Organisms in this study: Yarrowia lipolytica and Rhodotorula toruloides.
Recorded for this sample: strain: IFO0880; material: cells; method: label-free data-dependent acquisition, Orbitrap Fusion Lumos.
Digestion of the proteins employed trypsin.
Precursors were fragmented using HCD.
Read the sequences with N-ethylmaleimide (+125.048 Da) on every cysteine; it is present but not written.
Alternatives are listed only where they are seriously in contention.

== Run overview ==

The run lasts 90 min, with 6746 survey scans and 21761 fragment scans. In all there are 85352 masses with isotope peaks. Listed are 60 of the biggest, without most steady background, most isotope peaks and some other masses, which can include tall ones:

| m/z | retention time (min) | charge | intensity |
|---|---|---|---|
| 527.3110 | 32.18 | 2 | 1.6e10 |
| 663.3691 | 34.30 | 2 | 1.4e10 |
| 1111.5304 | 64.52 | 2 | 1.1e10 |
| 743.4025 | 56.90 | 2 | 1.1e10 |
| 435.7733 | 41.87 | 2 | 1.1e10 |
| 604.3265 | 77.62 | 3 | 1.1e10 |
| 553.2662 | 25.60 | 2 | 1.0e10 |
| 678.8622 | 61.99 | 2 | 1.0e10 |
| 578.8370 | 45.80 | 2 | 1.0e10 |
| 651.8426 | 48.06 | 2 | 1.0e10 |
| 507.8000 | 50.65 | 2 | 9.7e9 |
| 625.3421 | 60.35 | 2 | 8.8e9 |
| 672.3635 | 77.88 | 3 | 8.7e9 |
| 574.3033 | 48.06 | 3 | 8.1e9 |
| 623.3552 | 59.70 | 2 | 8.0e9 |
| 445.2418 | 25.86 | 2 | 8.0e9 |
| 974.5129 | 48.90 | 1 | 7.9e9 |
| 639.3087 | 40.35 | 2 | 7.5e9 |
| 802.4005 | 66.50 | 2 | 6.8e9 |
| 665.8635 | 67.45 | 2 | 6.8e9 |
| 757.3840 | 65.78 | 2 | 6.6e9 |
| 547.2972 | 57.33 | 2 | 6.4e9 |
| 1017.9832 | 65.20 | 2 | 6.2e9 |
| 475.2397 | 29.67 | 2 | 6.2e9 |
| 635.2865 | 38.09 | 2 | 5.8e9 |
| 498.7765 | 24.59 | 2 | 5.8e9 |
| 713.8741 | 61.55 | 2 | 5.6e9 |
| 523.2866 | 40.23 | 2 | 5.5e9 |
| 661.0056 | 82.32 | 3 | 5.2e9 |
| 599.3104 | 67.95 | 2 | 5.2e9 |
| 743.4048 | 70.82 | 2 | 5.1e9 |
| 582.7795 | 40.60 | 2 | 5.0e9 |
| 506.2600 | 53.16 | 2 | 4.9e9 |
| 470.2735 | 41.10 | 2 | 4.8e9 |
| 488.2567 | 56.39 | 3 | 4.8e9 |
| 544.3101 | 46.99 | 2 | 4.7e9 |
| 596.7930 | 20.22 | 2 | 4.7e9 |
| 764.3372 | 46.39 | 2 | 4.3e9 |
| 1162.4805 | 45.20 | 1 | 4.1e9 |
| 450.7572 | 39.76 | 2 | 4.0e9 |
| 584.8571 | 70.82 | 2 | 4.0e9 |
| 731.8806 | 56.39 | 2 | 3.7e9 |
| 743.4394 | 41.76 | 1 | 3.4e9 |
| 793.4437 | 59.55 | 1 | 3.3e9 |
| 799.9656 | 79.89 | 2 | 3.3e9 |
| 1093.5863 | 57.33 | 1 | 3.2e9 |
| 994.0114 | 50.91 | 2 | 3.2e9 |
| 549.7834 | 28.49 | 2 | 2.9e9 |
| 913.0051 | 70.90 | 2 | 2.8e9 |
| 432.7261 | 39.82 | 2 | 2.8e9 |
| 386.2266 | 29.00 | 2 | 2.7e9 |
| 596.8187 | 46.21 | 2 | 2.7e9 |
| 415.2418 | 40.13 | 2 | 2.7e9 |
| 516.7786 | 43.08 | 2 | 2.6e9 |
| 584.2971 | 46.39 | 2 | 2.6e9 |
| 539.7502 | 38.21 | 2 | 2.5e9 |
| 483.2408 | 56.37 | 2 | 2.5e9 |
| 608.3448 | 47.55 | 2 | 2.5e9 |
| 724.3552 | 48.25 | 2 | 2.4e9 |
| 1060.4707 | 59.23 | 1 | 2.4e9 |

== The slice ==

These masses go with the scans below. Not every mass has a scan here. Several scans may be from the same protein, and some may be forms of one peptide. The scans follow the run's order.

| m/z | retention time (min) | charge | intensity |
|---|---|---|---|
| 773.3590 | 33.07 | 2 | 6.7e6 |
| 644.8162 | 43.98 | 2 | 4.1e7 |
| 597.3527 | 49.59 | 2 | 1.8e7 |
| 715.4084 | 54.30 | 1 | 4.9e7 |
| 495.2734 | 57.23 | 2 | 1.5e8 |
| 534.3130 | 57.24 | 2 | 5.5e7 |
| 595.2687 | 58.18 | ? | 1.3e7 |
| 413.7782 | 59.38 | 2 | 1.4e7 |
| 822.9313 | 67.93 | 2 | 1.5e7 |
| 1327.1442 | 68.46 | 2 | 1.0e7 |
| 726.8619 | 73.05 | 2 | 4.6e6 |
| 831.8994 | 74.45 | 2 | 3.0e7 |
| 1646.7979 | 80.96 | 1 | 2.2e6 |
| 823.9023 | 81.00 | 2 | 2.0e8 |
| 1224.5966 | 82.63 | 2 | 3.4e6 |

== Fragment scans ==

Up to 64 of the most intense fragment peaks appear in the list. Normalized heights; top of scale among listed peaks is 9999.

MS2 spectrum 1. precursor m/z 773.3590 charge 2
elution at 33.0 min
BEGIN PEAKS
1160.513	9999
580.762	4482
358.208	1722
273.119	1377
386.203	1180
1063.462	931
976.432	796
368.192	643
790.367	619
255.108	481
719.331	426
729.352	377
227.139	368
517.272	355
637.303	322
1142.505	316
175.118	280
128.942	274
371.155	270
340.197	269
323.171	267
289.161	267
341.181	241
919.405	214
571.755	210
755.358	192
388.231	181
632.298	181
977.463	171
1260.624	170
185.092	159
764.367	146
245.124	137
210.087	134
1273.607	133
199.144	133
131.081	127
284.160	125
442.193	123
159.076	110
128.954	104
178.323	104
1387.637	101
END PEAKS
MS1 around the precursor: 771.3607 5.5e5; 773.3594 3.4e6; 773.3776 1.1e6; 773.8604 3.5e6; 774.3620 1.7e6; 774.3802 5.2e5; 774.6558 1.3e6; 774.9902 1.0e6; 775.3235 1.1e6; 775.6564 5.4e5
Candidate: SAGGLPSGEASDEVGGR, probability 99%
Protein: Peroxisomal ATPase PEX1 (RHTO0S_04e04632g, A0A061APA4)
Fragment assignments: 131.08 is a2, 159.08 is b2, 175.12 is y1, 185.09 is int(PS), 245.12 is a4, 255.11 is b4-H2O, 273.12 is b4, 289.16 is y3, 358.21 is a5, 368.19 is b5-H2O, 371.16 is int(PSGE), 386.20 is b5, 388.23 is y4, 442.19 is int(PSGEA), 517.27 is y5, 571.76 is y12-H2O^2, 580.76 is y12^2, 632.30 is y6, 637.30 is y13^2, 719.33 is y7, 790.37 is y8, 919.41 is y9, 976.43 is y10, 1063.46 is y11, 1142.51 is y12-H2O, 1160.51 is y12, 1273.61 is y13, 1387.64 is y15

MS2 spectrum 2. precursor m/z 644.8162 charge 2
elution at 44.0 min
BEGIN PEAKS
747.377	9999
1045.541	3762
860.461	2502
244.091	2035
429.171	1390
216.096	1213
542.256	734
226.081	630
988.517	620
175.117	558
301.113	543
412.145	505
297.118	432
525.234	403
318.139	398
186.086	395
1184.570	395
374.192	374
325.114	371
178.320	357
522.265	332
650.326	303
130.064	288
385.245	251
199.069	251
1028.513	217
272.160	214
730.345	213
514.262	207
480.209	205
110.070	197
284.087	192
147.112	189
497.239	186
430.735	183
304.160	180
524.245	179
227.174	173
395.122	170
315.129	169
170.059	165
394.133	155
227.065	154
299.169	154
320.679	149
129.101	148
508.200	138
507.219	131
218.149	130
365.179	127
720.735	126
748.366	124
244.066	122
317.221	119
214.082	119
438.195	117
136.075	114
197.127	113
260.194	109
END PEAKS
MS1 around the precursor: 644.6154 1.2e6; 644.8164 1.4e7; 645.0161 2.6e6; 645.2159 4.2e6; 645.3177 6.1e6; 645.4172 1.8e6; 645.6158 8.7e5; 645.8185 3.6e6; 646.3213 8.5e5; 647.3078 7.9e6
Candidate: NEGQLPQFAER, probability 99%
Protein: RHTO0S28e01266g1_1 (RHTO0S_28e01266g, A0A061BI22)
Fragment assignments: 175.12 is y1, 186.09 is int(GQ), 216.10 is a2, 226.08 is b2-H2O, 227.07 is b2-NH3, 244.09 is b2, 284.09 is b3-NH3, 297.12 is int(EGQ-H2O), 299.17 is int(GQL), 301.11 is b3, 304.16 is y2, 315.13 is int(EGQ), 374.19 is y6^2, 412.15 is b4-NH3, 429.17 is b4, 430.74 is y7^2, 514.26 is a5, 522.27 is y4, 524.25 is b5-H2O, 525.23 is b5-NH3, 542.26 is b5, 650.33 is y5, 730.35 is y6-NH3, 747.38 is y6, 860.46 is y7, 988.52 is y8, 1028.51 is y9-NH3, 1045.54 is y9

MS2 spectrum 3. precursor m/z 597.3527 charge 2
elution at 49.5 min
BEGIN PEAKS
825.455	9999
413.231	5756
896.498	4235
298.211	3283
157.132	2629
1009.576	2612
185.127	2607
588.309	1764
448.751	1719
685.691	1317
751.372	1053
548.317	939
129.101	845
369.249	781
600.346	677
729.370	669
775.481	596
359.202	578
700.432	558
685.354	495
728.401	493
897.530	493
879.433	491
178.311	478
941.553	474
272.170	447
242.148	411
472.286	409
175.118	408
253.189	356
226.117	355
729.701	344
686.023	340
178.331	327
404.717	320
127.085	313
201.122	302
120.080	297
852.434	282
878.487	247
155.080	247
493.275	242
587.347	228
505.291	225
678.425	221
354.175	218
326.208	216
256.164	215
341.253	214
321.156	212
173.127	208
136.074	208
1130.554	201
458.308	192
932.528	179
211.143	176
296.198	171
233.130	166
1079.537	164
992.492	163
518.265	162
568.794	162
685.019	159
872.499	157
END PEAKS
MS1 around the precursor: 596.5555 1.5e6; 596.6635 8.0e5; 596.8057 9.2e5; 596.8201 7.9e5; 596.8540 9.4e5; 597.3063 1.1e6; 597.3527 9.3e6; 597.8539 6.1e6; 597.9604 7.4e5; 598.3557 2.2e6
Candidate: AIIAPQQLSPR, probability 99%
Protein: Small ribosomal subunit protein bS18m (RHTO0S_01e12376g, A0A061AFW6)
Fragment assignments: 157.13 is a2, 173.13 is int(LS-CO), 175.12 is y1, 185.13 is b2, 201.12 is int(LS), 226.12 is int(PQ), 242.15 is int(QL), 272.17 is y2, 298.21 is b3, 341.25 is a4, 354.18 is int(PQQ), 359.20 is y3, 369.25 is b4, 404.72 is y7-NH3^2, 413.23 is y7^2, 448.75 is y8^2, 472.29 is y4, 505.29 is y9^2, 600.35 is y5, 728.40 is y6, 825.46 is y7, 878.49 is y8-H2O, 896.50 is y8, 1009.58 is y9

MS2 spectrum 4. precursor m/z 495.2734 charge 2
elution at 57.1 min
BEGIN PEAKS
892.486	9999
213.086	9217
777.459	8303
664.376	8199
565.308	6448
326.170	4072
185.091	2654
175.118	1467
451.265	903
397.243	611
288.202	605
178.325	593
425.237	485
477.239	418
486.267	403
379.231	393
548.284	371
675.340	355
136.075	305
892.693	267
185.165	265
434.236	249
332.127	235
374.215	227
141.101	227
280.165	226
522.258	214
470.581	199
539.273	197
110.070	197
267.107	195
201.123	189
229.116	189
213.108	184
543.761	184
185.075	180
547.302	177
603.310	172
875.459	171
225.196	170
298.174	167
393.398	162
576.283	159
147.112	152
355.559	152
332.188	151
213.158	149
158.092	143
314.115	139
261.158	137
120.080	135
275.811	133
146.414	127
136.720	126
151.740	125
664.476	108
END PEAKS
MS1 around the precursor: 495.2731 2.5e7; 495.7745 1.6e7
Candidate: PDIVNYLR, probability 99%
Protein: FGENESH: predicted gene_2.406 protein (FGENESH: predicted gene_2.406, A0A0K3CDY1)
Fragment assignments: 136.08 is Imm-Y, 158.09 is y1-NH3, 175.12 is y1, 185.09 is a2, 185.17 is int(IV-CO), 201.12 is int(DI-CO), 213.09 is b2, 213.16 is int(IV), 229.12 is int(DI), 288.20 is y2, 298.17 is a3, 326.17 is b3, 397.24 is a4, 425.24 is b4, 434.24 is y3-NH3, 451.27 is y3, 486.27 is precursor-H2O^2, 522.26 is b5-NH3, 548.28 is y4-NH3, 565.31 is y4, 664.38 is y5, 777.46 is y6, 875.46 is y7-NH3, 892.49 is y7

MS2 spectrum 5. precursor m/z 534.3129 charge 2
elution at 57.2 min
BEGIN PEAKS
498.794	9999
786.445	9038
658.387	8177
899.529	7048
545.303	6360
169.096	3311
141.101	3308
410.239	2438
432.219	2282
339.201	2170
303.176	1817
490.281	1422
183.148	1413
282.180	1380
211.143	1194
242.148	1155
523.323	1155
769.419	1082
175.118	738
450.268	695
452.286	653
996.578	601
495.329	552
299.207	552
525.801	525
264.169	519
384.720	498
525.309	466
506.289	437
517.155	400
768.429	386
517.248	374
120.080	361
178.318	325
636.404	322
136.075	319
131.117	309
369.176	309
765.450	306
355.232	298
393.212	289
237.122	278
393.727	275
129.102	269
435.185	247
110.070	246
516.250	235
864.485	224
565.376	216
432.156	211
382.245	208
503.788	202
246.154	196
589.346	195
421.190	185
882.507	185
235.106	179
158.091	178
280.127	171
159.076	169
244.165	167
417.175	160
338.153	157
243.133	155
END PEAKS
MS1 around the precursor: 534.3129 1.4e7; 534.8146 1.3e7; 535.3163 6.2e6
Candidate: APLQILEGAR, probability 99%
Protein: Mitogen-activated protein kinase organizer 1 (Rt10032_c11g4535, A0A511KJG3)
Fragment assignments: 141.10 is a2, 158.09 is y1-NH3, 169.10 is b2, 175.12 is y1, 183.15 is int(PL-CO), 211.14 is int(PL), 242.15 is int(LQ), 243.13 is int(LE), 246.15 is y2, 264.17 is b3-H2O, 282.18 is b3, 303.18 is y3, 339.20 is int(PLQ), 355.23 is int(LQI), 382.25 is a4, 384.72 is y7-H2O^2, 393.21 is b4-NH3, 393.73 is y7^2, 410.24 is b4, 432.22 is y4, 450.27 is y8^2, 452.29 is int(PLQI), 490.28 is y9-NH3^2, 495.33 is a5, 498.79 is y9^2, 523.32 is b5, 525.31 is precursor-H2O^2, 525.80 is precursor-NH3^2, 545.30 is y5, 636.40 is b6, 658.39 is y6, 765.45 is b7, 768.43 is y7-H2O, 769.42 is y7-NH3, 786.45 is y7, 882.51 is y8-NH3, 899.53 is y8, 996.58 is y9

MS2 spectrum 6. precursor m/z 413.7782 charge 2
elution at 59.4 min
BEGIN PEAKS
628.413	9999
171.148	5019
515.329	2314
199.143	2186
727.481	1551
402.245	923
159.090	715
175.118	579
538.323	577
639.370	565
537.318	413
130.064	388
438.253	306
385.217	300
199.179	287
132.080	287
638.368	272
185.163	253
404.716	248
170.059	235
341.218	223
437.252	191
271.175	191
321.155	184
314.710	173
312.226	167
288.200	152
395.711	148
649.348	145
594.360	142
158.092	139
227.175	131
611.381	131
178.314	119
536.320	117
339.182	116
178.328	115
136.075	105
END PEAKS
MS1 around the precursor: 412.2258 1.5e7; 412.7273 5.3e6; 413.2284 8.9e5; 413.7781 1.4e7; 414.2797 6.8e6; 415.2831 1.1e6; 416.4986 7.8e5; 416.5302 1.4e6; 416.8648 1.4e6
Candidate: VVLLNLR, probability 95%
Protein: FGENESH: predicted gene_10.30 protein (FGENESH: predicted gene_10.30, A0A0K3CKX2)
Fragment assignments: 158.09 is y1-NH3, 171.15 is a2, 175.12 is y1, 199.14 is b2, 199.18 is int(LL-CO), 227.18 is int(LL), 271.18 is y2-NH3, 288.20 is y2, 312.23 is b3, 314.71 is y5^2, 341.22 is int(LLN), 385.22 is y3-NH3, 402.25 is y3, 515.33 is y4, 611.38 is y5-NH3, 628.41 is y5, 727.48 is y6

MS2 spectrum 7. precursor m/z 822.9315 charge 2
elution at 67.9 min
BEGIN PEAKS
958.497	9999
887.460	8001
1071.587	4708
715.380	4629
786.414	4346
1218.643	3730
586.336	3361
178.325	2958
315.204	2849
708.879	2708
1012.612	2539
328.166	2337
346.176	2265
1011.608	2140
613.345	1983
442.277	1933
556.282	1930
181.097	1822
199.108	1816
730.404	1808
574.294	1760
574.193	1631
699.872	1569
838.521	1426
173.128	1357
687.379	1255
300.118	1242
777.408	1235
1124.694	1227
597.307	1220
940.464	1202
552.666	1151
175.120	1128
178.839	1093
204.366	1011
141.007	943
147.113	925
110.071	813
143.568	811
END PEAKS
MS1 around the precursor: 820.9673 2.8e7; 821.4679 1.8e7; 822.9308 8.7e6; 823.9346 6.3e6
Candidate: LDPTFLATAEGSPVAR, probability 75% or IDPTFLATAEGSPVAR, probability 25%
These differ only by I and L, which have the same mass.
Protein: FGENESH: predicted gene_2.406 protein (FGENESH: predicted gene_2.406, A0A0K3CDY1)
Fragment assignments (first sequence): 175.12 is y1, 181.10 is int(PT-H2O), 199.11 is int(PT), 328.17 is int(PTF-H2O), 346.18 is int(PTF), 442.28 is y4, 556.28 is b5-H2O, 574.29 is b5, 586.34 is y6, 687.38 is b6, 699.87 is y14-H2O^2, 708.88 is y14^2, 715.38 is y7, 786.41 is y8, 887.46 is y9, 958.50 is y10, 1071.59 is y11, 1218.64 is y12

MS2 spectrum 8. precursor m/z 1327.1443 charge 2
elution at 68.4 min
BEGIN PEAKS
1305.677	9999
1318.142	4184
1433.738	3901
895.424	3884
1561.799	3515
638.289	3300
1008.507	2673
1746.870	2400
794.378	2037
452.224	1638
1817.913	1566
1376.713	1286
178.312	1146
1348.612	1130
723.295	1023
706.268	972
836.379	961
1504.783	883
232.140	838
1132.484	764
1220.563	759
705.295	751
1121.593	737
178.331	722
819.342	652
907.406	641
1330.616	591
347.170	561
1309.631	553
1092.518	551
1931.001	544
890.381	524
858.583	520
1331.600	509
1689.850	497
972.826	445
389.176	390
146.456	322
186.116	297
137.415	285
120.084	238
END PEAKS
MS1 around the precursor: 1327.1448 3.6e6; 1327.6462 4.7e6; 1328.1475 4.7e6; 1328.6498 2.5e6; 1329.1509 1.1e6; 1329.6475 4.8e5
Candidate: QFASSSDIAGQGAGAPSIITGVGEGYGR, probability 99%
Protein: RHTO0S28e01266g1_1 (RHTO0S_28e01266g, A0A061BI22)
Fragment assignments: 232.14 is y2, 347.17 is b3, 452.22 is y4, 638.29 is y6, 706.27 is b7-NH3, 723.30 is b7, 794.38 is y8, 819.34 is b8-NH3, 836.38 is b8, 890.38 is b9-NH3, 895.42 is y9, 907.41 is b9, 1008.51 is y10, 1121.59 is y11, 1132.48 is b12-NH3, 1220.56 is b13, 1305.68 is y13, 1318.14 is precursor-H2O^2, 1330.62 is b15-H2O, 1331.60 is b15-NH3, 1348.61 is b15, 1376.71 is y14, 1433.74 is y15, 1504.78 is y16, 1561.80 is y17, 1689.85 is y18, 1746.87 is y19, 1817.91 is y20, 1931.00 is y21

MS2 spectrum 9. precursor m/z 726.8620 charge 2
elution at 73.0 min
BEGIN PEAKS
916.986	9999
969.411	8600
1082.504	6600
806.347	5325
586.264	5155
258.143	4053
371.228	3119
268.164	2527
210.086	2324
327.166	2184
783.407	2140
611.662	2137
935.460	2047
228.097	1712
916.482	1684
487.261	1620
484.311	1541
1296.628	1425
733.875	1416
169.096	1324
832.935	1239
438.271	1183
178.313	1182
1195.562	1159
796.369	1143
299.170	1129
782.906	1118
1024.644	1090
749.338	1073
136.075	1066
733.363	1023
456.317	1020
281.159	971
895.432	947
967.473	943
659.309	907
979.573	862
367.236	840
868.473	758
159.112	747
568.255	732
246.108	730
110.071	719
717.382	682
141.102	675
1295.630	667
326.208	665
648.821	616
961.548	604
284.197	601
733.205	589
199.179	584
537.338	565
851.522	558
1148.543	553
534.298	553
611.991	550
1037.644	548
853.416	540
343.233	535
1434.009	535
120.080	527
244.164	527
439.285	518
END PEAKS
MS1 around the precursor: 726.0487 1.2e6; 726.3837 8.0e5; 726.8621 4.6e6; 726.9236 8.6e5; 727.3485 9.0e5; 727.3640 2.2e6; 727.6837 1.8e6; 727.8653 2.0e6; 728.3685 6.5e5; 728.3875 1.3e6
Candidate: SGLLLYGYPGCGK, probability 99%
Protein: Peroxisomal ATPase PEX1 (RHTO0S_04e04632g, A0A061APA4)
Fragment assignments: 136.08 is Imm-Y, 258.14 is b3, 284.20 is int(GLL), 343.23 is a4, 371.23 is b4, 456.32 is a5, 484.31 is b5, 586.26 is y5, 806.35 is y7, 969.41 is y8, 1082.50 is y9
Probably mixed in: GTSVPAVVAVTDLAVHGDGTPGR, charge 3, m/z 726.05; its peaks: 246.11 is b3, 487.26 is y5, 659.31 is y7, 796.37 is y8, 895.43 is y9, 1295.63 is y13

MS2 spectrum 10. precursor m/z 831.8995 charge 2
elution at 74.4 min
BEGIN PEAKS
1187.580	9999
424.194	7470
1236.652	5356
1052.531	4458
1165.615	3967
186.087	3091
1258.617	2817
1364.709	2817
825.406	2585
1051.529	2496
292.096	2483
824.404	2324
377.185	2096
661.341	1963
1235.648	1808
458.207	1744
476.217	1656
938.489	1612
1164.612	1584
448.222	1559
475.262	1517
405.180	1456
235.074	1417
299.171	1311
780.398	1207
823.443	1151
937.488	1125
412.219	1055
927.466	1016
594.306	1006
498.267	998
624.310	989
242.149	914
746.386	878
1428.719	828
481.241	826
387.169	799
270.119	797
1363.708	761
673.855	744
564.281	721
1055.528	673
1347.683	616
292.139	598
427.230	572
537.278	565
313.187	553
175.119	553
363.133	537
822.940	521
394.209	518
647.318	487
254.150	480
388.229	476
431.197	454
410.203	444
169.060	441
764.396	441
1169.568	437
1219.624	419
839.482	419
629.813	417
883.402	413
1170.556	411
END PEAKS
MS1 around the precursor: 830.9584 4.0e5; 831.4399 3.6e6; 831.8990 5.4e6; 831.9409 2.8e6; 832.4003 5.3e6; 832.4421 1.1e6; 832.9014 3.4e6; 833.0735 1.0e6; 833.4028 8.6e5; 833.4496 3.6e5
Candidate: SM[Oxidation]GLAPYFGVSIPGHN, probability 99%
Protein: Small ribosomal subunit protein bS18m (RHTO0S_01e12376g, A0A061AFW6)
Fragment assignments: 235.07 is b2, 242.15 is int(GLA), 270.12 is y2, 292.10 is b3, 292.14 is int(PGH), 377.19 is a4, 387.17 is b4-H2O, 405.18 is b4, 412.22 is b5-CH4SO, 424.19 is y4, 448.22 is a5, 458.21 is b5-H2O, 476.22 is b5, 537.28 is y5, 564.28 is int(PYFGV), 624.31 is y6, 629.81 is y12^2, 780.40 is y8, 883.40 is b8, 927.47 is y9, 1169.57 is y11-H2O, 1170.56 is y11-NH3, 1187.58 is y11, 1258.62 is y12, 1428.72 is y14

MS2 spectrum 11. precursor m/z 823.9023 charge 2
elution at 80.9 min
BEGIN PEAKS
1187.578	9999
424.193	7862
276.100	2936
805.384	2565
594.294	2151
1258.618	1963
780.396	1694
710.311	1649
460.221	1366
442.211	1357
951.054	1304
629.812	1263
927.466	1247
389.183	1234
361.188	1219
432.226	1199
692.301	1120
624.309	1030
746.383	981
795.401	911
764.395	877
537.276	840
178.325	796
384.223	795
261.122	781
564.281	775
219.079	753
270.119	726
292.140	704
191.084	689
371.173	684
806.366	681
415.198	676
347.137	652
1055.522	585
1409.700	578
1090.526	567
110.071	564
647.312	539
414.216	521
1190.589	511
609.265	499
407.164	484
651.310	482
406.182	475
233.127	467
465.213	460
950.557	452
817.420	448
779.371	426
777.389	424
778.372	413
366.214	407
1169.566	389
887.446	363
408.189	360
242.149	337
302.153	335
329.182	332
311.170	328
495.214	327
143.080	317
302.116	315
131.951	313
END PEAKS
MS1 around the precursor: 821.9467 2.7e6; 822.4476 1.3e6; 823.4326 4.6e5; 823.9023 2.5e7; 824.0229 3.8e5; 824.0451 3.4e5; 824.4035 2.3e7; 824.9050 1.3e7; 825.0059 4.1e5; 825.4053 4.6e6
Against scan 10, the neutral mass is about 15.99 Da lighter. The peaks in common include scan 10's y4, y5, y6, y8, y9, y11, y12 and y12^2. Shifted by that mass: scan 10's b2 to 219.08, b3 to 276.10, b4 to 389.18, b5 to 460.22.
Candidate: SMGLAPYFGVSIPGHN, probability 99%
Protein: Small ribosomal subunit protein bS18m (RHTO0S_01e12376g, A0A061AFW6)
Fragment assignments: 110.07 is Imm-H, 191.08 is a2, 219.08 is b2, 233.13 is int(PY-CO), 242.15 is int(GLA), 261.12 is int(PY), 270.12 is y2, 276.10 is b3, 292.14 is int(PGH), 302.15 is int(MGL), 361.19 is a4, 371.17 is b4-H2O, 389.18 is b4, 406.18 is y4-H2O, 407.16 is y4-NH3, 408.19 is int(PYF), 424.19 is y4, 432.23 is a5, 442.21 is b5-H2O, 460.22 is b5, 465.21 is int(PYFG), 537.28 is y5, 564.28 is int(PYFGV), 594.29 is y11^2, 624.31 is y6, 629.81 is y12^2, 651.31 is int(PYFGVS), 780.40 is y8, 927.47 is y9, 1090.53 is y10, 1169.57 is y11-H2O, 1187.58 is y11, 1258.62 is y12

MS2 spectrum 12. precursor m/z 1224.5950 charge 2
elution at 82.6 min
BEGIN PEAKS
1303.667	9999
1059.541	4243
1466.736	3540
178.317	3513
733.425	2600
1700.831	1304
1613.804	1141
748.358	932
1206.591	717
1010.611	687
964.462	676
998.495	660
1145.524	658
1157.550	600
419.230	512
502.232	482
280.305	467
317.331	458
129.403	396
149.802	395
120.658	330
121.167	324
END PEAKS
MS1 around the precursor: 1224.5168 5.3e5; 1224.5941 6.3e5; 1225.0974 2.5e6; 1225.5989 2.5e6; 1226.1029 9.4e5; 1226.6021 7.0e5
Candidate: FVATGSNASFYPFPNDPLYAAAK, probability 90%
Protein: RHTO0S18e01200g1_1 (RHTO0S_18e01200g, A0A061BEX1)
Fragment assignments: 419.23 is b4, 733.43 is y7, 748.36 is b8, 964.46 is b10-H2O, 1059.54 is y10, 1145.52 is b11, 1303.67 is y12, 1466.74 is y13, 1613.80 is y14, 1700.83 is y15

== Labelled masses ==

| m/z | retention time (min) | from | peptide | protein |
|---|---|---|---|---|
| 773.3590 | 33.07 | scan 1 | SAGGLPSGEASDEVGGR | Peroxisomal ATPase PEX1 (A0A061APA4) |
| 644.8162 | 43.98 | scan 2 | NEGQLPQFAER | RHTO0S28e01266g1_1 (A0A061BI22) |
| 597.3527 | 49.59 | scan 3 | AIIAPQQLSPR | Small ribosomal subunit protein bS18m (A0A061AFW6) |
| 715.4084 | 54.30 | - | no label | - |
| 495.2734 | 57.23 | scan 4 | PDIVNYLR | FGENESH: predicted gene_2.406 protein (A0A0K3CDY1) |
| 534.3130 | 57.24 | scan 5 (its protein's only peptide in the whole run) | APLQILEGAR | Mitogen-activated protein kinase organizer 1 (A0A511KJG3) (rests on one peptide) |
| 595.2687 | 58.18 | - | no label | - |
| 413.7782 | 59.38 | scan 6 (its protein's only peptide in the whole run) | VVLLNLR | FGENESH: predicted gene_10.30 protein (A0A0K3CKX2) (rests on one peptide) |
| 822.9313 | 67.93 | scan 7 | LDPTFLATAEGSPVAR (I or L uncertain) | FGENESH: predicted gene_2.406 protein (A0A0K3CDY1) |
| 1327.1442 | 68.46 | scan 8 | QFASSSDIAGQGAGAPSIITGVGEGYGR | RHTO0S28e01266g1_1 (A0A061BI22) |
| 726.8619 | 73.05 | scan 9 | SGLLLYGYPGCGK | Peroxisomal ATPase PEX1 (A0A061APA4) |
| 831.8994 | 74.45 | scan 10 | SM[Oxidation]GLAPYFGVSIPGHN | Small ribosomal subunit protein bS18m (A0A061AFW6) |
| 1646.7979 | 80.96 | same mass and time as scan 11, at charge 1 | SMGLAPYFGVSIPGHN | Small ribosomal subunit protein bS18m (A0A061AFW6) |
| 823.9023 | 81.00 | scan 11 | SMGLAPYFGVSIPGHN | Small ribosomal subunit protein bS18m (A0A061AFW6) |
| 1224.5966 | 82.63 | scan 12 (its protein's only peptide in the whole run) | FVATGSNASFYPFPNDPLYAAAK | RHTO0S18e01200g1_1 (A0A061BEX1) (rests on one peptide) |

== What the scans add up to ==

- Scans 1 and 9: 2 peptides of Peroxisomal ATPase PEX1 (RHTO0S_04e04632g, A0A061APA4). These scans cover residues 731-743 and 1040-1056 of its 1060 residues.
- Scans 2 and 8: 2 peptides of RHTO0S28e01266g1_1 (RHTO0S_28e01266g, A0A061BI22). These scans cover residues 246-256 and 282-309 of its 544 residues.
- Scans 3, 10 and 11: 2 peptides of Small ribosomal subunit protein bS18m (RHTO0S_01e12376g, A0A061AFW6). These scans cover residues 89-99 and 183-198 of its 198 residues.
- Scans 4 and 7: 2 peptides of FGENESH: predicted gene_2.406 protein (FGENESH: predicted gene_2.406, A0A0K3CDY1). These scans cover residues 158-165 and 474-489 of its 1773 residues.